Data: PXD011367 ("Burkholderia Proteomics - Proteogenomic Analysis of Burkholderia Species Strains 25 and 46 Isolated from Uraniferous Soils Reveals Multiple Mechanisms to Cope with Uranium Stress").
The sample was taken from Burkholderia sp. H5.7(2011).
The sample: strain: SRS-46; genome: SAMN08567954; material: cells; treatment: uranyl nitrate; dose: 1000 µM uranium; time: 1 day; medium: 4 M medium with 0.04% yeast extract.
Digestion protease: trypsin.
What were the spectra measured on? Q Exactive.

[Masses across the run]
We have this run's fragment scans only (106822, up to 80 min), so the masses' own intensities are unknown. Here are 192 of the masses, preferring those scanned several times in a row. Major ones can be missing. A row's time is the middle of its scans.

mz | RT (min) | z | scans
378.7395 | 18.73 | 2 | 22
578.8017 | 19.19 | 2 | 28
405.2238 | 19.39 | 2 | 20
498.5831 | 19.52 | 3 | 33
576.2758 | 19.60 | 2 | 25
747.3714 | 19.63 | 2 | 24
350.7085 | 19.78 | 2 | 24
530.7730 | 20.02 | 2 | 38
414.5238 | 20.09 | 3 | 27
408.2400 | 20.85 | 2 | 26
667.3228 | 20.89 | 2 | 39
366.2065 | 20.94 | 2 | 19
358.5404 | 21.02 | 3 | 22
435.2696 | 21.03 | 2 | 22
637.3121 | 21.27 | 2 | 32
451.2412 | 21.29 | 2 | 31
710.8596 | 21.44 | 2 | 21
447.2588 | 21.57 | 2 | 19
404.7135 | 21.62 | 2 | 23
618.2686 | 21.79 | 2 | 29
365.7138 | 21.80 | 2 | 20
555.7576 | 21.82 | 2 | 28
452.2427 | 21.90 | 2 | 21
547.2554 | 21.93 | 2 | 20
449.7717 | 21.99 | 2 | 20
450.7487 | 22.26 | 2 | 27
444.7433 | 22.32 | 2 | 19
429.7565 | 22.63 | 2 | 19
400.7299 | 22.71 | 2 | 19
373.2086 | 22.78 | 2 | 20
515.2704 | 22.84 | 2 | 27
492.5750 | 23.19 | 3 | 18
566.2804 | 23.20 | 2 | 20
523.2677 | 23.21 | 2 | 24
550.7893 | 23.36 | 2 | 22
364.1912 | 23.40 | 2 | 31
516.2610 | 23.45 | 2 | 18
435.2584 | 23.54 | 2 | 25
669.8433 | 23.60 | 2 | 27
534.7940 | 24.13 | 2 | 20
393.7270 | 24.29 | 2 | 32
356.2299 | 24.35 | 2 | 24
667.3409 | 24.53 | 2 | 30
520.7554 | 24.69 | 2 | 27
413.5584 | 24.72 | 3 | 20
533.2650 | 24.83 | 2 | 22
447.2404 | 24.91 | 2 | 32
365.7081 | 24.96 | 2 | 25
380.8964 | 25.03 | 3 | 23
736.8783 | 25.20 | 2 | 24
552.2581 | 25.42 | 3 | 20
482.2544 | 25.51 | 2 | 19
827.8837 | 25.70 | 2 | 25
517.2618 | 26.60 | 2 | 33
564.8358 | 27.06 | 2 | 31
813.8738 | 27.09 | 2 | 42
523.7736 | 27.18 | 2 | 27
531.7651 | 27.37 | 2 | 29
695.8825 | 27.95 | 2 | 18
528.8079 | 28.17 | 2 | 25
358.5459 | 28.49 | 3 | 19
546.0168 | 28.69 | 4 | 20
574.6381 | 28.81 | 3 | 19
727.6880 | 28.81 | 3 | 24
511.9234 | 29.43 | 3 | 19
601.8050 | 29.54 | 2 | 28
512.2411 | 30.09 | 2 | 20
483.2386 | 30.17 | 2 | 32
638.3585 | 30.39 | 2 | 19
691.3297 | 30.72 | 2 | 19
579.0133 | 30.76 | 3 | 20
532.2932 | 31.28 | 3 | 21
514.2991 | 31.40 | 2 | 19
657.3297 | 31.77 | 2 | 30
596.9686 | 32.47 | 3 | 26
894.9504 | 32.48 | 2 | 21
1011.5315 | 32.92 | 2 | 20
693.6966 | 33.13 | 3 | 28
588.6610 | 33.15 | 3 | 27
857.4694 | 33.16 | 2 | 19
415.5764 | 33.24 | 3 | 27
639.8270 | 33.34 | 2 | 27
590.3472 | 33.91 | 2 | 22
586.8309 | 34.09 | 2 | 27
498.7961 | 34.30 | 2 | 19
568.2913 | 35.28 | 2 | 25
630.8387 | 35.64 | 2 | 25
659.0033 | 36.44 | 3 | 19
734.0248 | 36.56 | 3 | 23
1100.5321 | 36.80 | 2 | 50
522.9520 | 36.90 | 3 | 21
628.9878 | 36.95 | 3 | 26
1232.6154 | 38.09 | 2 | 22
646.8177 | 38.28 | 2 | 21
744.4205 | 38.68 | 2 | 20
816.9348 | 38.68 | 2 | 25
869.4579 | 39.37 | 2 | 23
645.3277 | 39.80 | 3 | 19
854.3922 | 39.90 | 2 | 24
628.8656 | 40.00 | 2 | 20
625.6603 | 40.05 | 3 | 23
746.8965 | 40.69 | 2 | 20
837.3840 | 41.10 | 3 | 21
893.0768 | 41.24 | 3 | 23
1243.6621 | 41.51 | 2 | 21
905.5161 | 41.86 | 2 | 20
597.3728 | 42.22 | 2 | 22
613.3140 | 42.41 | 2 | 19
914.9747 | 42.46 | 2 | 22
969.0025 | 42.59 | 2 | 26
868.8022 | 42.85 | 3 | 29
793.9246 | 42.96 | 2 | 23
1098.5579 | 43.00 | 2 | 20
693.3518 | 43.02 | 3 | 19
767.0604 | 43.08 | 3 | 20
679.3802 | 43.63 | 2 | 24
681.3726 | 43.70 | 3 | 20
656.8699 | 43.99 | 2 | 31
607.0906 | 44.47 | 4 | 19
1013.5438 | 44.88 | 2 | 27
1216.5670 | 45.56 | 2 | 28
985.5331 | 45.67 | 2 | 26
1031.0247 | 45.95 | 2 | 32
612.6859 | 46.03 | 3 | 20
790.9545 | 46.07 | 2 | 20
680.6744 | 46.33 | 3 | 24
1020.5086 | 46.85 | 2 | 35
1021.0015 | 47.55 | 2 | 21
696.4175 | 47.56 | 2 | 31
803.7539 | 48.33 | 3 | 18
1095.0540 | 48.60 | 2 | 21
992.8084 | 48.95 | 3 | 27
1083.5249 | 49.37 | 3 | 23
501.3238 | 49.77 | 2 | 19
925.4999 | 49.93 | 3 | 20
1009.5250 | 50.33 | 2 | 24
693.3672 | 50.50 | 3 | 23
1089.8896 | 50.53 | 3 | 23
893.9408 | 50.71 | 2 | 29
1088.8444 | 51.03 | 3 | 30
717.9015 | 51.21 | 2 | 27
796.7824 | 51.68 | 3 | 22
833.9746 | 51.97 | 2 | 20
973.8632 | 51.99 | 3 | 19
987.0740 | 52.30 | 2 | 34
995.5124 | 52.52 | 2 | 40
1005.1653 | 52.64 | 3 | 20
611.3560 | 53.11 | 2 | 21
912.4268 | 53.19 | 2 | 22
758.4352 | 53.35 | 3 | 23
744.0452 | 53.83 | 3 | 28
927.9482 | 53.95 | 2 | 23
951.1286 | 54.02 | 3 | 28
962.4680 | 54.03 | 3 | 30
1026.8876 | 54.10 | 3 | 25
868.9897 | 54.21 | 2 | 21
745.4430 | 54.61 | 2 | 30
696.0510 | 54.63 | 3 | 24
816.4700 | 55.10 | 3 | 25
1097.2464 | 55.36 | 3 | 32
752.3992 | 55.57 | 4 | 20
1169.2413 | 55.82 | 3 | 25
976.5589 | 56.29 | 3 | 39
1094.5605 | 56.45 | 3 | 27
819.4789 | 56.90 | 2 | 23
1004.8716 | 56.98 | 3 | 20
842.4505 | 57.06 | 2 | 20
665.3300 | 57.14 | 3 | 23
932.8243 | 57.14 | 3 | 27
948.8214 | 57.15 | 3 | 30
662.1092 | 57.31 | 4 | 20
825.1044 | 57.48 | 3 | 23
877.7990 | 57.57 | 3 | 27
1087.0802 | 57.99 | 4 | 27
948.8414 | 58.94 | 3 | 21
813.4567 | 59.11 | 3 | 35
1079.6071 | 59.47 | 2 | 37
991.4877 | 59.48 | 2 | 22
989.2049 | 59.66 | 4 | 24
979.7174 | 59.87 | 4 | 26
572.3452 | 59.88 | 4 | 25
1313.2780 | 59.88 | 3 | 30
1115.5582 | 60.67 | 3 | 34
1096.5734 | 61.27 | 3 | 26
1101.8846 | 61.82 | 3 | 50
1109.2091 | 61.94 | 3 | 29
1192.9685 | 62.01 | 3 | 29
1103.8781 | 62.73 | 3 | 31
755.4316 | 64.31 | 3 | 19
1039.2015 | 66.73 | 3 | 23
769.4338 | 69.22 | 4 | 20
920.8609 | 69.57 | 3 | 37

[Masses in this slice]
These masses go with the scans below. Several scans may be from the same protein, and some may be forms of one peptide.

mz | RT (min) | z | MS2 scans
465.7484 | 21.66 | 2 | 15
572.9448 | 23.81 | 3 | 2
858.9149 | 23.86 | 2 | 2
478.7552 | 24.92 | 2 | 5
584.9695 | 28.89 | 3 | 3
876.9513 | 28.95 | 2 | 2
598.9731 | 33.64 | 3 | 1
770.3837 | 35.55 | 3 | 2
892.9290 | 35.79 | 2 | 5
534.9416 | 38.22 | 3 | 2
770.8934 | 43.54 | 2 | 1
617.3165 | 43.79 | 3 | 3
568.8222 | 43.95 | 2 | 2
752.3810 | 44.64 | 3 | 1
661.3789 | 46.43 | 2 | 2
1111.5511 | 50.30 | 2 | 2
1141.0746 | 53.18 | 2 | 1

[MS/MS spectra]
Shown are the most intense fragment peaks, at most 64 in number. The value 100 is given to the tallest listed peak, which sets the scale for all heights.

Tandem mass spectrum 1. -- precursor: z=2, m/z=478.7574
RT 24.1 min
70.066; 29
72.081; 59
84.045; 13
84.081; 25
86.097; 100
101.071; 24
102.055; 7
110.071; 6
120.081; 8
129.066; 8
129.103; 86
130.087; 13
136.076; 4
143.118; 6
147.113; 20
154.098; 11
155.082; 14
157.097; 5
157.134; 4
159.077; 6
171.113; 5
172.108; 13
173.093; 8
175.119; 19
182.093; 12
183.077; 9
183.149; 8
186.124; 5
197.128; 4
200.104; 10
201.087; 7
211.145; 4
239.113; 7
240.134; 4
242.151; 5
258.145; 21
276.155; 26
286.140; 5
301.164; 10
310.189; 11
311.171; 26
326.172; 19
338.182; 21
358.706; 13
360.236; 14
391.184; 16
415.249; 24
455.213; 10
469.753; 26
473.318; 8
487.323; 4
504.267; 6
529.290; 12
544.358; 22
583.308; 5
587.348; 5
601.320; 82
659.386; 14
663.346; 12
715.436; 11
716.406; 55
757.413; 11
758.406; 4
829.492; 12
Candidate peptides: {"QAGVPLDEK": 0.99}
From: sn-glycerol-3-phosphate-binding periplasmic protein UgpB (WL73_08345, A0A107G9V6, Burkholderia ubonensis)
Annotation:
  147.113 y1
  276.155 y2
  391.184 y3
  504.267 y4
  601.320 y5
  301.164 y5++
  757.413 y7
  200.104 b2
  129.103 y1-H2O
  130.087 y1-NH3
  258.145 y2-H2O
  583.308 y5-H2O
  182.093 b2-H2O
  183.077 b2-NH3
  239.113 b3-H2O
  338.182 b4-H2O
  663.346 b7-H2O
  101.071 a1
  172.108 a2
  469.753 prec-H2O++
  129.066 internal AG
  157.097 internal GV
  183.149 internal PL-CO
  197.128 internal VP
  211.145 internal PL
  326.172 internal PLD
  455.213 internal PLDE
  70.066 immonium P
  72.081 immonium V
  84.045 immonium E-H2O
  84.081 immonium K-NH3
  86.097 immonium L/I
  102.055 immonium E

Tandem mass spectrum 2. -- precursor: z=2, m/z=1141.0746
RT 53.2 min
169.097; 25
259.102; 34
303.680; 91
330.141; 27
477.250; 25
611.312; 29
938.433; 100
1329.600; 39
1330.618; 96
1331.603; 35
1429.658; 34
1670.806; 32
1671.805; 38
Candidate peptides: {"SGNAPAILQVYEVGTATMMQAK as its M+1 isotope": 0.70, "SGNAPAILQ(+0.98)VYEVGTATMMQAK": 0.20}
From: sn-glycerol-3-phosphate-binding periplasmic protein UgpB (WL73_08345, A0A107G9V6, Burkholderia ubonensis)
Annotation (top candidate):
  477.250 y4
  938.433 y9
  1329.600 y12
  259.102 b3
  330.141 b4
  611.312 b7
  169.097 internal AP

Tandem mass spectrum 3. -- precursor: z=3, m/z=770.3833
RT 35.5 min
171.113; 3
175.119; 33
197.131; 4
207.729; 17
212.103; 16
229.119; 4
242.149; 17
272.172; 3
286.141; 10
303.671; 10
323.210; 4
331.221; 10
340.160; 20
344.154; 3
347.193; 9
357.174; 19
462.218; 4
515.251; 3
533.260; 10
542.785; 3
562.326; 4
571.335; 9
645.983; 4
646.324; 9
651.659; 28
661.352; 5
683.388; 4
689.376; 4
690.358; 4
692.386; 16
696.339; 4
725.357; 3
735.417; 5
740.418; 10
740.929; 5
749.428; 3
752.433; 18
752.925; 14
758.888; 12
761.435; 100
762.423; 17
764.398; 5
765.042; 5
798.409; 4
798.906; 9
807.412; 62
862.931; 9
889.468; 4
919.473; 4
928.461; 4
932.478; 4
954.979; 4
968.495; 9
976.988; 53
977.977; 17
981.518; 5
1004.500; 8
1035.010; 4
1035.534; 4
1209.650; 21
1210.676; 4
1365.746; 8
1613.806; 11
Candidate peptides: {"AGLDPNQPPKTWDEVKADAEK": 0.99}
From: sn-glycerol-3-phosphate-binding periplasmic protein UgpB (WL73_08345, A0A107G9V6, Burkholderia ubonensis)
Annotation:
  347.193 y3
  462.218 y4
  533.260 y5
  661.352 y6
  889.468 y8
  1004.500 y9
  646.324 y11++
  758.888 y13++
  1613.806 y14
  807.412 y14++
  928.461 y16++
  976.988 y17++
  242.149 b3
  357.174 b4
  696.339 b7
  515.251 y5-H2O
  798.409 y14-H2O++
  798.906 y14-NH3++
  862.931 y15-NH3++
  919.473 y16-H2O++
  968.495 y17-NH3++
  286.141 internal GLD
  323.210 internal PPK
  340.160 internal PNQ
  725.357 internal PPKTWD

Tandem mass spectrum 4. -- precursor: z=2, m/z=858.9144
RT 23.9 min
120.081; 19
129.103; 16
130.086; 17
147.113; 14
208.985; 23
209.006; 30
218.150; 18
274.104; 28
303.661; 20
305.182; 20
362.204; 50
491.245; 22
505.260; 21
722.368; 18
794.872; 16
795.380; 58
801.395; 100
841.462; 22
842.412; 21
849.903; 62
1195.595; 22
Candidate peptides: {"DGTFTYAGRKDEASAK": 0.90}
From: a variant or close relative of sn-glycerol-3-phosphate-binding periplasmic protein UgpB (WL73_08345, A0A107G9V6, Burkholderia ubonensis)
Annotation:
  147.113 y1
  218.150 y2
  305.182 y3
  505.260 y5
  1195.595 y11
  722.368 y13++
  801.395 y15++
  274.104 b3
  129.103 y1-H2O
  130.086 y1-NH3
  849.903 prec-H2O++
  120.081 immonium F

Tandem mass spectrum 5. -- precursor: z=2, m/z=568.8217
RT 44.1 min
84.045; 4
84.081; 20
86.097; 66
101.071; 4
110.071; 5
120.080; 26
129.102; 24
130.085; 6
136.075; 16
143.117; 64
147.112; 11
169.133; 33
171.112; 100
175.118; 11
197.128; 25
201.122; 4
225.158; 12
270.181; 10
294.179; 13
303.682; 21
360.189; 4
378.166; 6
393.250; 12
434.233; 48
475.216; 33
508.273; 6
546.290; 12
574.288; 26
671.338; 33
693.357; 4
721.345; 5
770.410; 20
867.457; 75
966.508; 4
Candidate peptides: {"AVVPVYDVFK": 0.99}
From: sn-glycerol-3-phosphate-binding periplasmic protein UgpB (WL73_08345, A0A107G9V6, Burkholderia ubonensis)
Annotation:
  147.112 y1
  294.179 y2
  393.250 y3
  508.273 y4
  671.338 y5
  770.410 y6
  867.457 y7
  434.233 y7++
  171.112 b2
  270.181 b3
  129.102 y1-H2O
  130.085 y1-NH3
  143.117 a2
  169.133 internal VP-CO
  197.128 internal VP
  360.189 internal PVY
  378.166 internal VYD
  475.216 internal PVYD
  574.288 internal PVYDV
  84.081 immonium K-NH3
  120.080 immonium F
  136.075 immonium Y

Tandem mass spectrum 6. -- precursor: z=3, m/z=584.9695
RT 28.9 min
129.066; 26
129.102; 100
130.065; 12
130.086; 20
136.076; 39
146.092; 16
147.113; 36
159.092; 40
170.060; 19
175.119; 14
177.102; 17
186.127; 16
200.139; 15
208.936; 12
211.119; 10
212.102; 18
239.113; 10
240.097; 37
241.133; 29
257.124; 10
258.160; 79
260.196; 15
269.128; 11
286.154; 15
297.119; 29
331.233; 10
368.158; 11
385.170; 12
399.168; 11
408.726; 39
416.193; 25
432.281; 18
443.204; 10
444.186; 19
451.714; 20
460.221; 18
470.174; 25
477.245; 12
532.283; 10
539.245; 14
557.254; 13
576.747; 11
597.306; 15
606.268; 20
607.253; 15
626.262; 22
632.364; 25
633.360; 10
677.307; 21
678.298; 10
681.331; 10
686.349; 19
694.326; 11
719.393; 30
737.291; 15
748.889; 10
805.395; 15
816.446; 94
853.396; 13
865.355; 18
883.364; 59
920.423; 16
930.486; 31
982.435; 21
Candidate peptides: {"QQGFYAKNPSAETAIK": 0.99}
From: sn-glycerol-3-phosphate-binding periplasmic protein UgpB (WL73_08345, A0A107G9V6, Burkholderia ubonensis)
Annotation:
  147.113 y1
  260.196 y2
  331.233 y3
  432.281 y4
  632.364 y6
  719.393 y7
  816.446 y8
  408.726 y8++
  930.486 y9
  748.889 y14++
  257.124 b2
  129.102 y1-H2O
  130.086 y1-NH3
  239.113 b2-H2O
  240.097 b2-NH3
  297.119 b3-NH3
  443.204 b4-H2O
  444.186 b4-NH3
  606.268 b5-H2O
  607.253 b5-NH3
  677.307 b6-H2O
  805.395 b7-H2O
  920.423 b8-NH3
  460.221 b8-H2O++
  286.154 a3
  200.139 internal AK
  212.102 internal NP
  368.158 internal GFY
  385.170 internal PSAE
  477.245 internal YAKN
  557.254 internal PSAETA
  136.076 immonium Y

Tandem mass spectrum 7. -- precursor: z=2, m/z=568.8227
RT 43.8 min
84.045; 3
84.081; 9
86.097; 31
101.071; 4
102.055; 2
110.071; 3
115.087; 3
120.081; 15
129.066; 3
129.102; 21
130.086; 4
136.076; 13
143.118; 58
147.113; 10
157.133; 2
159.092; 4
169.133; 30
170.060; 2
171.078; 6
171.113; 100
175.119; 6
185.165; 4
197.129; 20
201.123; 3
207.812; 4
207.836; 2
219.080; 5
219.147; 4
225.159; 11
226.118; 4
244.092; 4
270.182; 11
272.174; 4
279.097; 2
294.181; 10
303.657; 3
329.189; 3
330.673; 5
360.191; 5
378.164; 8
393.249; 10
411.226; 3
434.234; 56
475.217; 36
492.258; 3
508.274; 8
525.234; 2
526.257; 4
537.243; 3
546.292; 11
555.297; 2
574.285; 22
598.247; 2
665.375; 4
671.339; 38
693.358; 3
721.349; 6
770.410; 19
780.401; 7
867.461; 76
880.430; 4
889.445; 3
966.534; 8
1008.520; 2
The same precursor as scan 5 and at about the same time. Shared peaks include that scan's y1, y2, y3, y4, y5, y6, y7 and y7++.
Candidate peptides: {"AVVPVYDVFK": 0.99}
From: sn-glycerol-3-phosphate-binding periplasmic protein UgpB (WL73_08345, A0A107G9V6, Burkholderia ubonensis)
Annotation:
  147.113 y1
  294.181 y2
  393.249 y3
  508.274 y4
  671.339 y5
  770.410 y6
  867.461 y7
  434.234 y7++
  966.534 y8
  171.113 b2
  270.182 b3
  129.102 y1-H2O
  130.086 y1-NH3
  143.118 a2
  169.133 internal VP-CO
  197.129 internal VP
  279.097 internal YD
  360.191 internal PVY
  378.164 internal VYD
  475.217 internal PVYD
  525.234 internal YDVF
  574.285 internal PVYDV
  84.081 immonium K-NH3
  120.081 immonium F
  136.076 immonium Y

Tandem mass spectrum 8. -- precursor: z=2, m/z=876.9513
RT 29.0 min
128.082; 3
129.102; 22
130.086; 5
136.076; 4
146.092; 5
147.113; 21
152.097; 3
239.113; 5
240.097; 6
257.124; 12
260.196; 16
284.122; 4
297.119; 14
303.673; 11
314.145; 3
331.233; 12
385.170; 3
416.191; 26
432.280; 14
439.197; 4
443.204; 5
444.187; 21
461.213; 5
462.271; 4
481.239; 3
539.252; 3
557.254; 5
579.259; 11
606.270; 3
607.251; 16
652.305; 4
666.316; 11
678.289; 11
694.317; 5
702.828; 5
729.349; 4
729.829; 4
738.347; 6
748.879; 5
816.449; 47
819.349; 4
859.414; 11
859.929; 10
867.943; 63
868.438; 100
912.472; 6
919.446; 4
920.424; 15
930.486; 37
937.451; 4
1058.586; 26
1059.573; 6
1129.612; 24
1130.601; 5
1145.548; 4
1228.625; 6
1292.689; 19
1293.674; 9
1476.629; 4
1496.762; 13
The same neutral mass as scan 6, in a different charge state and at about the same time. Recurring here: that scan's b2, y1, y2, y3, y4, y8 and y9.
Candidate peptides: {"QQGFYAKNPSAETAIK": 0.99}
From: sn-glycerol-3-phosphate-binding periplasmic protein UgpB (WL73_08345, A0A107G9V6, Burkholderia ubonensis)
Annotation:
  147.113 y1
  260.196 y2
  331.233 y3
  432.280 y4
  816.449 y8
  930.486 y9
  1058.586 y10
  1129.612 y11
  1292.689 y12
  1496.762 y14
  257.124 b2
  314.145 b3
  461.213 b4
  937.451 b8
  129.102 y1-H2O
  130.086 y1-NH3
  912.472 y9-H2O
  239.113 b2-H2O
  240.097 b2-NH3
  297.119 b3-NH3
  443.204 b4-H2O
  444.187 b4-NH3
  606.270 b5-H2O
  607.251 b5-NH3
  678.289 b6-NH3
  919.446 b8-H2O
  920.424 b8-NH3
  652.305 b12-H2O++
  702.828 b13-H2O++
  738.347 b14-H2O++
  867.943 prec-H2O++
  868.438 prec-NH3++
  385.170 internal PSAE
  439.197 internal GFYA
  557.254 internal PSAETA
  136.076 immonium Y

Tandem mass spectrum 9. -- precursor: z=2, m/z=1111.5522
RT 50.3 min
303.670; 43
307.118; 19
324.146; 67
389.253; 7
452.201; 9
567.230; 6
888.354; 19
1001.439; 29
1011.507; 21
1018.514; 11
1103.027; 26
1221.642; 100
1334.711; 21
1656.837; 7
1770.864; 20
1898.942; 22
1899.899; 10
Candidate peptides: unidentified

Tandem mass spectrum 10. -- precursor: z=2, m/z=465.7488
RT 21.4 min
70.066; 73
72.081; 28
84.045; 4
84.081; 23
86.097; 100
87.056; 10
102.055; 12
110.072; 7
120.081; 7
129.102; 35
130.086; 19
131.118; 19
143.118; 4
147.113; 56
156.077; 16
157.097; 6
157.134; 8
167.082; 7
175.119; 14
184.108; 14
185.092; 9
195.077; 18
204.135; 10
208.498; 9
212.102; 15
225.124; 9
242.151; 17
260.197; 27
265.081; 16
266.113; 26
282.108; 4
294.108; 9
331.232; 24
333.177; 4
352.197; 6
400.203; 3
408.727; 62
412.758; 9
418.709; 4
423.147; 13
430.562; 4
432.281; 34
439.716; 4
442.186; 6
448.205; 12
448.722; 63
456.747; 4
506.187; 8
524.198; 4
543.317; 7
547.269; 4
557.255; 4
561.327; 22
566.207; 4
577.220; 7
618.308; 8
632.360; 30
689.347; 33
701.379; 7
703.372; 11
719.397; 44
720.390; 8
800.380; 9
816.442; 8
Relative to scan 6, this peptide measures about 822.40 Da lighter. Recurring here: scan 6's y1, y2, y3, y4, y6, y7, y8 and y8++.
Candidate peptides: {"NPSAETAIK": 0.99}
From: sn-glycerol-3-phosphate-binding periplasmic protein UgpB (WL73_08345, A0A107G9V6, Burkholderia ubonensis)
Annotation:
  147.113 y1
  260.197 y2
  331.232 y3
  432.281 y4
  561.327 y5
  632.360 y6
  719.397 y7
  816.442 y8
  408.727 y8++
  212.102 b2
  129.102 y1-H2O
  130.086 y1-NH3
  543.317 y5-H2O
  701.379 y7-H2O
  195.077 b2-NH3
  282.108 b3-NH3
  87.056 a1
  184.108 a2
  456.747 prec-H2O++
  157.097 internal PS-CO
  167.082 internal PS-H2O
  185.092 internal PS
  557.255 internal PSAETA
  70.066 immonium P
  84.045 immonium E-H2O
  84.081 immonium K-NH3
  86.097 immonium L/I
  102.055 immonium E
Likely interfering peptide: LQAAVDEGK (2+), giving y2 204.135, b2 242.151, y3 333.177, y4 448.205, y5 547.269, y6 618.308, y7 689.347

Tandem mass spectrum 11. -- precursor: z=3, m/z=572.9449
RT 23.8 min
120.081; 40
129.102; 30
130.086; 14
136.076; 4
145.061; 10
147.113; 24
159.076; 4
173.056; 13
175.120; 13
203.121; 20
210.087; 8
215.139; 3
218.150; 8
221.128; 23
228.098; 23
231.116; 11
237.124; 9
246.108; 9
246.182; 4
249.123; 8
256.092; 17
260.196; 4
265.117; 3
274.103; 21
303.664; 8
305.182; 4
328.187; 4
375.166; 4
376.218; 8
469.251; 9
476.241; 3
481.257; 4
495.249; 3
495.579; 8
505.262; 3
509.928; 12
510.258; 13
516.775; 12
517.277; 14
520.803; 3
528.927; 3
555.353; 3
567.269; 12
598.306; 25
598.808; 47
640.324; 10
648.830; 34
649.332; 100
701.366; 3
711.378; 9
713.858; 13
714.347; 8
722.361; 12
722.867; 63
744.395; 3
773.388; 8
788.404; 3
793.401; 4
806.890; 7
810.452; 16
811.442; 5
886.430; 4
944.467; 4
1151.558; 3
Same neutral mass as scan 4, at another charge and at about the same time. The peaks in common include scan 4's b3, y1, y2, y3, y5 and y13++.
Candidate peptides: {"DGTFTYAGRKDEASAK": 0.99}
From: a variant or close relative of sn-glycerol-3-phosphate-binding periplasmic protein UgpB (WL73_08345, A0A107G9V6, Burkholderia ubonensis)
Annotation:
  147.113 y1
  218.150 y2
  305.182 y3
  376.218 y4
  505.262 y5
  481.257 y9++
  516.775 y10++
  598.306 y11++
  648.830 y12++
  722.361 y13++
  173.056 b2
  274.103 b3
  129.102 y1-H2O
  130.086 y1-NH3
  713.858 y13-NH3++
  256.092 b3-H2O
  145.061 a2
  246.108 a3
  567.269 prec-NH3+++
  120.081 immonium F
  136.076 immonium Y
  517.277 y10++ iso1

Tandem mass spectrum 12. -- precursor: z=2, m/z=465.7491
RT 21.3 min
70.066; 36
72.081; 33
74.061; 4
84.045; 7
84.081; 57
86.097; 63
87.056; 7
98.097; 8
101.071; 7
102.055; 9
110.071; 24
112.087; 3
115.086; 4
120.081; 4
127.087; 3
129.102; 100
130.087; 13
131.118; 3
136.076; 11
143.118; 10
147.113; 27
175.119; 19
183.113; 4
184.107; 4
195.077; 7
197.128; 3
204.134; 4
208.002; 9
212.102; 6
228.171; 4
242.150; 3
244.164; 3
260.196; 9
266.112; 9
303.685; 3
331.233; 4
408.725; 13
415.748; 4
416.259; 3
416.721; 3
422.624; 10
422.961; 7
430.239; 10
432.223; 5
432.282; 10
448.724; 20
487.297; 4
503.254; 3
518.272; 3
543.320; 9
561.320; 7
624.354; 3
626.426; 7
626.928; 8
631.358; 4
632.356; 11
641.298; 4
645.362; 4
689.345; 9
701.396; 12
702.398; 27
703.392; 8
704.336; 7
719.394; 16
Same precursor as scan 10 and at about the same time. Recurring here: that scan's y1, y2, y3, y4, y5, y6, y7 and y8++.
Candidate peptides: {"NPSAETAIK": 0.99}
From: sn-glycerol-3-phosphate-binding periplasmic protein UgpB (WL73_08345, A0A107G9V6, Burkholderia ubonensis)
Annotation:
  147.113 y1
  260.196 y2
  331.233 y3
  432.282 y4
  561.320 y5
  632.356 y6
  719.394 y7
  408.725 y8++
  212.102 b2
  129.102 y1-H2O
  130.087 y1-NH3
  543.320 y5-H2O
  195.077 b2-NH3
  87.056 a1
  184.107 a2
  70.066 immonium P
  74.061 immonium T
  84.045 immonium E-H2O
  84.081 immonium K-NH3
  86.097 immonium L/I
  102.055 immonium E

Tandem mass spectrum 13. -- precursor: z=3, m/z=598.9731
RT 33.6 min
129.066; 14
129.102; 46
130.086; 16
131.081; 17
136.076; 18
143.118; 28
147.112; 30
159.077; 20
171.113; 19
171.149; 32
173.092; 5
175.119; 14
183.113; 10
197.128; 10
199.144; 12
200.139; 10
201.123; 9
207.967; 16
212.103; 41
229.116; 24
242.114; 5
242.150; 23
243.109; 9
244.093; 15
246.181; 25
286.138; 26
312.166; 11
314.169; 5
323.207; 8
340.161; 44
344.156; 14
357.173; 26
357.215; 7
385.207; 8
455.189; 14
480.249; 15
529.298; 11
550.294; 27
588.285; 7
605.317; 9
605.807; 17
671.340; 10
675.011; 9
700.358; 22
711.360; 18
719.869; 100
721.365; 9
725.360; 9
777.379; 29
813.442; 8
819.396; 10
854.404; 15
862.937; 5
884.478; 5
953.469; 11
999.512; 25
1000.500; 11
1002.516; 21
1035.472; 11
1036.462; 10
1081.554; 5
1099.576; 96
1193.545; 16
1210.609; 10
Against scan 3, the neutral mass is about 514.23 Da lighter. The peaks in common include that scan's b3 and b4. Moved by the same mass, divided by the ion's charge: that scan's y14 to 1099.576 (y9 here), y14++ to 550.294 (y9++ here), y16++ to 671.340 (y11++ here), y17++ to 719.869 (y12++ here).
Candidate peptides: {"AGLDPNQPPKTWDEVK": 0.99}
From: sn-glycerol-3-phosphate-binding periplasmic protein UgpB (WL73_08345, A0A107G9V6, Burkholderia ubonensis)
Annotation:
  147.112 y1
  246.181 y2
  777.379 y6
  1002.516 y8
  1099.576 y9
  550.294 y9++
  671.340 y11++
  719.869 y12++
  129.066 b2
  242.150 b3
  357.173 b4
  129.102 y1-H2O
  130.086 y1-NH3
  357.215 y3-H2O
  1081.554 y9-H2O
  1210.609 y10-NH3
  605.317 y10-H2O++
  605.807 y10-NH3++
  711.360 y12-NH3++
  143.118 internal GL-CO
  171.113 internal GL
  201.123 internal LD-CO
  212.103 internal PN
  229.116 internal LD
  243.109 internal NQ
  286.138 internal GLD
  323.207 internal PPK
  340.161 internal PNQ
  455.189 internal DPNQ
  725.360 internal PPKTWD

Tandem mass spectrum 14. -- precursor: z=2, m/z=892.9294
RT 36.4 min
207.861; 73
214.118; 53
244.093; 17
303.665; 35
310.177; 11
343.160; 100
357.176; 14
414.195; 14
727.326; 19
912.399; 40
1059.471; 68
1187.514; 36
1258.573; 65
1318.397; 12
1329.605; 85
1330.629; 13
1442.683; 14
Candidate peptides: {"VNAIAEQFNASQSDYK": 0.90}
From: a variant or close relative of sn-glycerol-3-phosphate-binding periplasmic protein UgpB (WL73_08345, A0A107G9V6, Burkholderia ubonensis)
Annotation:
  310.177 y2
  727.326 y6
  912.399 y8
  1059.471 y9
  1187.514 y10
  214.118 b2

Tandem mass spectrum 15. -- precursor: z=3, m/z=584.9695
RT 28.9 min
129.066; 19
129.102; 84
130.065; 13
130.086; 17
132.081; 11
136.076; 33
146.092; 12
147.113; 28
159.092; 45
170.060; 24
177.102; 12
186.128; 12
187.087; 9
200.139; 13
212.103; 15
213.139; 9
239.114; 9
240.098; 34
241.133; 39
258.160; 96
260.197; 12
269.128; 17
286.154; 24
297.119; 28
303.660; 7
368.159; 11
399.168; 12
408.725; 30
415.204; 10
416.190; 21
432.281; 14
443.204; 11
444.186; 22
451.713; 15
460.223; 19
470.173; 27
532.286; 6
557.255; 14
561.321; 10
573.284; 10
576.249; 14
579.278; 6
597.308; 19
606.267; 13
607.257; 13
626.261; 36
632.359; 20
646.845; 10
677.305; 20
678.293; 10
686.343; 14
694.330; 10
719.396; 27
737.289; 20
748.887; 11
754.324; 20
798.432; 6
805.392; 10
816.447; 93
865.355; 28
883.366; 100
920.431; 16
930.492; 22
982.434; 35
Same precursor as scan 6 and at about the same time. The peaks in common include that scan's y2, y4, y6, y7, y8, y8++, y9 and y14++.
Candidate peptides: {"QQGFYAKNPSAETAIK": 0.99}
From: sn-glycerol-3-phosphate-binding periplasmic protein UgpB (WL73_08345, A0A107G9V6, Burkholderia ubonensis)
Annotation:
  147.113 y1
  260.197 y2
  432.281 y4
  561.321 y5
  632.359 y6
  719.396 y7
  816.447 y8
  408.725 y8++
  930.492 y9
  646.845 y12++
  748.887 y14++
  129.102 y1-H2O
  130.086 y1-NH3
  798.432 y8-H2O
  239.114 b2-H2O
  240.098 b2-NH3
  297.119 b3-NH3
  443.204 b4-H2O
  444.186 b4-NH3
  606.267 b5-H2O
  607.257 b5-NH3
  677.305 b6-H2O
  678.293 b6-NH3
  805.392 b7-H2O
  920.431 b8-NH3
  460.223 b8-H2O++
  286.154 a3
  368.159 internal GFY
  557.255 internal PSAETA
  136.076 immonium Y

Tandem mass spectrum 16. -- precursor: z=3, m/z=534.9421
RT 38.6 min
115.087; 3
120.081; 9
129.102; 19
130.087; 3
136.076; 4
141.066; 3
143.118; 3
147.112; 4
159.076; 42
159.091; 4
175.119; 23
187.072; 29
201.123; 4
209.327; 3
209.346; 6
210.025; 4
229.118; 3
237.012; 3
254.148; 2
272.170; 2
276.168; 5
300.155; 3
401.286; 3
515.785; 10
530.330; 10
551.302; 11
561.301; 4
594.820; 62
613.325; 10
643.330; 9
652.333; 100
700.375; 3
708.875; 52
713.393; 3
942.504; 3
Candidate peptides: {"DALDSAATRGDELLR": 0.99}
From: sn-glycerol-3-phosphate-binding periplasmic protein UgpB (WL73_08345, A0A107G9V6, Burkholderia ubonensis)
Annotation:
  175.119 y1
  401.286 y3
  530.330 y4
  515.785 y9++
  551.302 y10++
  594.820 y11++
  652.333 y12++
  708.875 y13++
  187.072 b2
  300.155 b3
  942.504 y8-NH3
  643.330 y12-H2O++
  159.076 a2
  201.123 internal LD-CO
  229.118 internal LD

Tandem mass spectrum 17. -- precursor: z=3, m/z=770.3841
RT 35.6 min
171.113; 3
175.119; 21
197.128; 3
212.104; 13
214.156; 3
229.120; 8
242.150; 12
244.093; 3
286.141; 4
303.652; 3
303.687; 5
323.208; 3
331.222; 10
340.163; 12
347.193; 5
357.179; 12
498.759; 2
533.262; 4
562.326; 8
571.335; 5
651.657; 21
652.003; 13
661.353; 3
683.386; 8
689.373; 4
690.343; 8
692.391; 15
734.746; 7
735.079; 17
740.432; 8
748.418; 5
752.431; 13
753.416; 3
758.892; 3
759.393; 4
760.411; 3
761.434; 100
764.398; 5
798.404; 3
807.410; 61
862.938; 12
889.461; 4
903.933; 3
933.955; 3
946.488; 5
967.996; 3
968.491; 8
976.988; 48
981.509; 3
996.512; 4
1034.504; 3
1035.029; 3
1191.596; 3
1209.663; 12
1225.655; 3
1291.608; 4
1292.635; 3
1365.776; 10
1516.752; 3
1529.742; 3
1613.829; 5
Same precursor as scan 3 and at about the same time. The peaks in common include that scan's y3, y5, y6, y8, y13++, y14, y14++ and y17++.
Candidate peptides: {"AGLDPNQPPKTWDEVKADAEK": 0.99}
From: sn-glycerol-3-phosphate-binding periplasmic protein UgpB (WL73_08345, A0A107G9V6, Burkholderia ubonensis)
Annotation:
  347.193 y3
  533.262 y5
  661.353 y6
  760.411 y7
  889.461 y8
  1291.608 y11
  1516.752 y13
  758.892 y13++
  1613.829 y14
  807.410 y14++
  976.988 y17++
  1034.504 y18++
  242.150 b3
  357.179 b4
  798.404 y14-H2O++
  862.938 y15-NH3++
  967.996 y17-H2O++
  968.491 y17-NH3++
  214.156 a3
  286.141 internal GLD
  323.208 internal PPK
  340.163 internal PNQ
  759.393 y13++ iso1

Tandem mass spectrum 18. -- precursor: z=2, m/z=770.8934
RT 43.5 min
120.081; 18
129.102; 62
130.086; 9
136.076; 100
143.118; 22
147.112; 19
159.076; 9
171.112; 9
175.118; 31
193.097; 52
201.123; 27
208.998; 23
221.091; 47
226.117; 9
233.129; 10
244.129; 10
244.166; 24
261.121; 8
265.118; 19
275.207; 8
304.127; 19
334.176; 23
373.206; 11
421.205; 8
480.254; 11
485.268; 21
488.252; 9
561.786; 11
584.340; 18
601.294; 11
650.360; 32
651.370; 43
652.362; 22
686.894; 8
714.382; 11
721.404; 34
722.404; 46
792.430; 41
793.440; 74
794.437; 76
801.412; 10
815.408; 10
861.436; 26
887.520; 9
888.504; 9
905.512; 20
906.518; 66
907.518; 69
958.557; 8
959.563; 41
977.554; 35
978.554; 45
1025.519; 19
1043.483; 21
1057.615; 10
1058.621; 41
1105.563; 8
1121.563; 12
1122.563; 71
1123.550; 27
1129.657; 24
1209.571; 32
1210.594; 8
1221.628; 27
Candidate peptides: {"GTYDQALAAGIAAYR": 0.99}
From: sn-glycerol-3-phosphate-binding periplasmic protein UgpB (WL73_08345, A0A107G9V6, Burkholderia ubonensis)
Annotation:
  175.118 y1
  480.254 y4
  650.360 y6
  721.404 y7
  792.430 y8
  905.512 y9
  159.076 b2
  888.504 y9-NH3
  304.127 b3-H2O
  136.076 immonium Y
Likely interfering peptide: GIDKAVAAAVEELKK (2+), giving y1 147.112, b2 171.112, y2 275.207, b5 485.268, b6 584.340, y8 887.520, y9 958.557, y10 1057.615

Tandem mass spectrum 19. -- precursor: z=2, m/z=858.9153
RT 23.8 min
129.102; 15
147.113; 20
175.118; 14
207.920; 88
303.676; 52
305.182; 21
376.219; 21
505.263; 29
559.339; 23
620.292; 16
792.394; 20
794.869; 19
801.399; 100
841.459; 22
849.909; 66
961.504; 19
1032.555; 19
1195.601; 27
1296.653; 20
The same precursor as scan 4 and at about the same time. The peaks in common include that scan's y1, y3, y5, y11 and y15++.
Candidate peptides: {"DGTFTYAGRKDEASAK": 0.99}
From: a variant or close relative of sn-glycerol-3-phosphate-binding periplasmic protein UgpB (WL73_08345, A0A107G9V6, Burkholderia ubonensis)
Annotation:
  147.113 y1
  305.182 y3
  376.219 y4
  505.263 y5
  620.292 y6
  961.504 y9
  1032.555 y10
  1195.601 y11
  1296.653 y12
  801.399 y15++
  129.102 y1-H2O
  792.394 y15-H2O++
  849.909 prec-H2O++

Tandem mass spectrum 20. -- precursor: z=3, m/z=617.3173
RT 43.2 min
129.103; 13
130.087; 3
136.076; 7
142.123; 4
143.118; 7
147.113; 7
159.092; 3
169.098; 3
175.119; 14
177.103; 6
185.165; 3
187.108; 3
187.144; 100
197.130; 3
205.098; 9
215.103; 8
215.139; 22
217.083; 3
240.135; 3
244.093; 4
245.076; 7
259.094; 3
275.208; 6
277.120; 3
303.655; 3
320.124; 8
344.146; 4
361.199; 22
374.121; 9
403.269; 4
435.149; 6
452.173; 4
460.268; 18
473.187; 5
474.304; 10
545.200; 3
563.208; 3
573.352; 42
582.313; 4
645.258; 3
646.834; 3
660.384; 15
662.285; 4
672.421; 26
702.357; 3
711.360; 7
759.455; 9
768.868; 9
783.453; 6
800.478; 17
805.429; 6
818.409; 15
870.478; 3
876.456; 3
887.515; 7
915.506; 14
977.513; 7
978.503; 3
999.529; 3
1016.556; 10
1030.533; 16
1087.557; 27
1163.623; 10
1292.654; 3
Candidate peptides: {"TIVDEEFEQVWAQKK": 0.99}
From: sn-glycerol-3-phosphate-binding periplasmic protein UgpB (WL73_08345, A0A107G9V6, Burkholderia ubonensis)
Annotation:
  147.113 y1
  275.208 y2
  403.269 y3
  474.304 y4
  660.384 y5
  759.455 y6
  887.515 y7
  1016.556 y8
  1163.623 y9
  582.313 y9++
  1292.654 y10
  646.834 y10++
  711.360 y11++
  768.868 y12++
  818.409 y13++
  215.139 b2
  129.103 y1-H2O
  130.087 y1-NH3
  870.478 y7-NH3
  999.529 y8-NH3
  702.357 y11-H2O++
  197.130 b2-H2O
  187.144 a2
  187.108 internal VD-CO
  215.103 internal VD
  217.083 internal DE-CO
  245.076 internal DE
  259.094 internal EE
  277.120 internal EF
  344.146 internal VDE
  374.121 internal DEE
  473.187 internal VDEE
  159.092 immonium W
Likely interfering peptide: FGDDQVLVWR (2+), giving y1 175.119, b2 205.098, b3 320.124, y2 361.199, b4 435.149, y3 460.268, b5 563.208, y4 573.352, y5 672.421, y6 800.478, y7 915.506, y8 1030.533, y9 1087.557

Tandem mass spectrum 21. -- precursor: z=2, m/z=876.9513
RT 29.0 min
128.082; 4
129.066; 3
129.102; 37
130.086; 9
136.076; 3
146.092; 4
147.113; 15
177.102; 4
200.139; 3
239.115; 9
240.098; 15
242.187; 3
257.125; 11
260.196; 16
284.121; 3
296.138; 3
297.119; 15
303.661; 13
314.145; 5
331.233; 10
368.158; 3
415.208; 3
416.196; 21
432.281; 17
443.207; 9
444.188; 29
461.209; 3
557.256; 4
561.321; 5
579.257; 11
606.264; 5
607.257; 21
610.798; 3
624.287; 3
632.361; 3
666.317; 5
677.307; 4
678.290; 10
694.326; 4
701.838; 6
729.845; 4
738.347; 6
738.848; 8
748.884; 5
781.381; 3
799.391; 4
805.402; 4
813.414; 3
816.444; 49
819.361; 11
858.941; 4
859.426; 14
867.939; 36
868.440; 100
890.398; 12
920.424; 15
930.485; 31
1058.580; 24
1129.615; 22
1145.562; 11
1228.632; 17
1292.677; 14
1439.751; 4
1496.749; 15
Same precursor as scan 8 and at about the same time. The peaks in common include scan 8's y3, y4, y8, y9, y10, y11, y12 and y14.
Candidate peptides: {"QQGFYAKNPSAETAIK": 0.99}
From: sn-glycerol-3-phosphate-binding periplasmic protein UgpB (WL73_08345, A0A107G9V6, Burkholderia ubonensis)
Annotation:
  147.113 y1
  260.196 y2
  331.233 y3
  432.281 y4
  561.321 y5
  632.361 y6
  816.444 y8
  930.485 y9
  1058.580 y10
  1129.615 y11
  1292.677 y12
  1439.751 y13
  1496.749 y14
  748.884 y14++
  257.125 b2
  314.145 b3
  461.209 b4
  129.102 y1-H2O
  130.086 y1-NH3
  242.187 y2-H2O
  239.115 b2-H2O
  240.098 b2-NH3
  296.138 b3-H2O
  297.119 b3-NH3
  443.207 b4-H2O
  444.188 b4-NH3
  606.264 b5-H2O
  607.257 b5-NH3
  677.307 b6-H2O
  678.290 b6-NH3
  805.402 b7-H2O
  920.424 b8-NH3
  738.347 b14-H2O++
  738.848 b14-NH3++
  867.939 prec-H2O++
  868.440 prec-NH3++
  200.139 internal AK
  368.158 internal GFY
  557.256 internal PSAETA
  136.076 immonium Y

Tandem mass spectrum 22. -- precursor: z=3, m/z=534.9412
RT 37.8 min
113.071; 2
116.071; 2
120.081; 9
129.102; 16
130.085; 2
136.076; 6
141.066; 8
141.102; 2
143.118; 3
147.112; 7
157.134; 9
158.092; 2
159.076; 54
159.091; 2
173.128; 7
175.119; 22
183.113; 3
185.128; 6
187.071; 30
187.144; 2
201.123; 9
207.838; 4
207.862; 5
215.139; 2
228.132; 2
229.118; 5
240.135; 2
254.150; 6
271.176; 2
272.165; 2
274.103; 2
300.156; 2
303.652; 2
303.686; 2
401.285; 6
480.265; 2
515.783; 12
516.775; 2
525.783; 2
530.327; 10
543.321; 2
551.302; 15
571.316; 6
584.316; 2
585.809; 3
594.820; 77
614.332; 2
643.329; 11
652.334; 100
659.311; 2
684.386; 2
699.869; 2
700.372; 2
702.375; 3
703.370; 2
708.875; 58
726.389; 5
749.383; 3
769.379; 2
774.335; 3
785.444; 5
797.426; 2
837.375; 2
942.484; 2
The same precursor as scan 16. Recurring here: that scan's y1, y3, y4, y9++, y10++, y11++, y12++ and y13++.
Candidate peptides: {"DALDSAATRGDELLR": 0.99}
From: sn-glycerol-3-phosphate-binding periplasmic protein UgpB (WL73_08345, A0A107G9V6, Burkholderia ubonensis)
Annotation:
  175.119 y1
  401.285 y3
  530.327 y4
  702.375 y6
  480.265 y8++
  515.783 y9++
  551.302 y10++
  594.820 y11++
  652.334 y12++
  708.875 y13++
  187.071 b2
  300.156 b3
  158.092 y1-NH3
  271.176 y2-NH3
  585.809 y11-H2O++
  643.329 y12-H2O++
  699.869 y13-H2O++
  159.076 a2
  157.134 internal AL-CO
  185.128 internal AL
  201.123 internal LD-CO
  229.118 internal LD
  274.103 internal DSA
  700.372 y13-H2O++ iso1

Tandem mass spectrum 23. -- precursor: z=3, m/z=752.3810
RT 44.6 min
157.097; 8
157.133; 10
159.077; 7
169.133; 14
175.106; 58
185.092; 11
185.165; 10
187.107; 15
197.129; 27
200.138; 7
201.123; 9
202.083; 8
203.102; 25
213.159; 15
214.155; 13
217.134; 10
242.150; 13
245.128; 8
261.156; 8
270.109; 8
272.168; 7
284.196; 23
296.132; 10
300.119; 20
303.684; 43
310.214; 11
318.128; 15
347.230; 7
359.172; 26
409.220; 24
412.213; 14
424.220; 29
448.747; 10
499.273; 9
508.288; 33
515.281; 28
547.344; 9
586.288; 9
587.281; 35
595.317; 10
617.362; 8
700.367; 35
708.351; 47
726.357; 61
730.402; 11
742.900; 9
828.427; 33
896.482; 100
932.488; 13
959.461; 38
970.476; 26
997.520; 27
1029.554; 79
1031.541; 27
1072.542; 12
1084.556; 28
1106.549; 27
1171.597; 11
Candidate peptides: {"TGHLVSMPFNSSTPVLYYNK": 0.85, "TGHLVAM(+15.99)PFNSSTPVLYYNK": 0.10}
From: sn-glycerol-3-phosphate-binding periplasmic protein UgpB (WL73_08345, A0A107G9V6, Burkholderia ubonensis)
Annotation (top candidate):
  261.156 y2
  424.220 y3
  587.281 y4
  700.367 y5
  896.482 y7
  448.747 y7++
  997.520 y8
  499.273 y8++
  1084.556 y9
  1171.597 y10
  159.077 b2
  296.132 b3
  409.220 b4
  508.288 b5
  595.317 b6
  726.357 b7
  412.213 b8++
  970.476 b9
  586.288 b11++
  708.351 b7-H2O
  169.133 internal PV-CO
  185.165 internal LV-CO
  187.107 internal VS
  197.129 internal PV
  202.083 internal NS
  213.159 internal LV
  217.134 internal PF-CO
  245.128 internal PF
  310.214 internal PVL
  359.172 internal PFN

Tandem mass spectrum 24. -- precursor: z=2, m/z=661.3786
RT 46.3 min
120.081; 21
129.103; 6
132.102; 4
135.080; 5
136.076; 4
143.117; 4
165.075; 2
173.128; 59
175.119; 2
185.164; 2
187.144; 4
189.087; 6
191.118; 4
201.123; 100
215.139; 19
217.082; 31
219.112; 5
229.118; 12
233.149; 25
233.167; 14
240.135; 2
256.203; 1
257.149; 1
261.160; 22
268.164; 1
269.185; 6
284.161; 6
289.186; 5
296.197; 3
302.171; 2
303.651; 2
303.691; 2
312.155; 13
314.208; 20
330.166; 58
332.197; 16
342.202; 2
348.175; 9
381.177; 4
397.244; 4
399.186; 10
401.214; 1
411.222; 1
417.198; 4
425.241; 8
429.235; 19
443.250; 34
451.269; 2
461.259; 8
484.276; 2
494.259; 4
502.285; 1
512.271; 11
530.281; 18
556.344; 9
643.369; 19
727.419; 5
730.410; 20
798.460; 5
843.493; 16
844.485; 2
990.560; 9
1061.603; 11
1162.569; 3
Candidate peptides: {"FLAYLASPAVAAK": 0.90}
From: a variant or close relative of sn-glycerol-3-phosphate-binding periplasmic protein UgpB (WL73_08345, A0A107G9V6, Burkholderia ubonensis)
Annotation:
  289.186 y3
  556.344 y6
  990.560 y10
  1061.603 y11
  261.160 b2
  332.197 b3
  129.103 y1-H2O
  201.123 y2-NH3
  233.167 a2
  268.164 internal PAV
  120.081 immonium F
  136.076 immonium Y

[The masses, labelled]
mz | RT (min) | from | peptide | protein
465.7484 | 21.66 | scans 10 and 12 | NPSAETAIK | sn-glycerol-3-phosphate-binding periplasmic protein UgpB (A0A107G9V6)
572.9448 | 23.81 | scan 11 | DGTFTYAGRKDEASAK | a variant or close relative of sn-glycerol-3-phosphate-binding periplasmic protein UgpB (A0A107G9V6)
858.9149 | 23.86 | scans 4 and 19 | DGTFTYAGRKDEASAK | a variant or close relative of sn-glycerol-3-phosphate-binding periplasmic protein UgpB (A0A107G9V6)
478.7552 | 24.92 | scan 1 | QAGVPLDEK | sn-glycerol-3-phosphate-binding periplasmic protein UgpB (A0A107G9V6)
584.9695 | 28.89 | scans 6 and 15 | QQGFYAKNPSAETAIK | sn-glycerol-3-phosphate-binding periplasmic protein UgpB (A0A107G9V6)
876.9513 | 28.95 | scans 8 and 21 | QQGFYAKNPSAETAIK | sn-glycerol-3-phosphate-binding periplasmic protein UgpB (A0A107G9V6)
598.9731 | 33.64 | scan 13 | AGLDPNQPPKTWDEVK | sn-glycerol-3-phosphate-binding periplasmic protein UgpB (A0A107G9V6)
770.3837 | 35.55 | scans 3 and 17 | AGLDPNQPPKTWDEVKADAEK | sn-glycerol-3-phosphate-binding periplasmic protein UgpB (A0A107G9V6)
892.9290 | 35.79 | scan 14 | VNAIAEQFNASQSDYK | a variant or close relative of sn-glycerol-3-phosphate-binding periplasmic protein UgpB (A0A107G9V6)
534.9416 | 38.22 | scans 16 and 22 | DALDSAATRGDELLR | sn-glycerol-3-phosphate-binding periplasmic protein UgpB (A0A107G9V6)
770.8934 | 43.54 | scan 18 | GTYDQALAAGIAAYR | sn-glycerol-3-phosphate-binding periplasmic protein UgpB (A0A107G9V6)
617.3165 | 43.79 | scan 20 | TIVDEEFEQVWAQKK | sn-glycerol-3-phosphate-binding periplasmic protein UgpB (A0A107G9V6)
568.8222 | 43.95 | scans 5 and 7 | AVVPVYDVFK | sn-glycerol-3-phosphate-binding periplasmic protein UgpB (A0A107G9V6)
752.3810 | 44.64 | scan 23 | TGHLVSMPFNSSTPVLYYNK | sn-glycerol-3-phosphate-binding periplasmic protein UgpB (A0A107G9V6)
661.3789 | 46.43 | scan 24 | FLAYLASPAVAAK | a variant or close relative of sn-glycerol-3-phosphate-binding periplasmic protein UgpB (A0A107G9V6)
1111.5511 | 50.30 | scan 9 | no label | -
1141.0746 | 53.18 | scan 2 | SGNAPAILQVYEVGTATMMQAK as its M+1 isotope (uncertain) | sn-glycerol-3-phosphate-binding periplasmic protein UgpB (A0A107G9V6)

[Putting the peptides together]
- Scans 1, 2, 3, 4, 5, 6, 7, 8, 10, 11, 12, 13, 14, 15, 16, 17, 18, 19, 20, 21, 22, 23 and 24: 14 peptides of sn-glycerol-3-phosphate-binding periplasmic protein UgpB (WL73_08345, A0A107G9V6, Burkholderia ubonensis) or of its close relatives.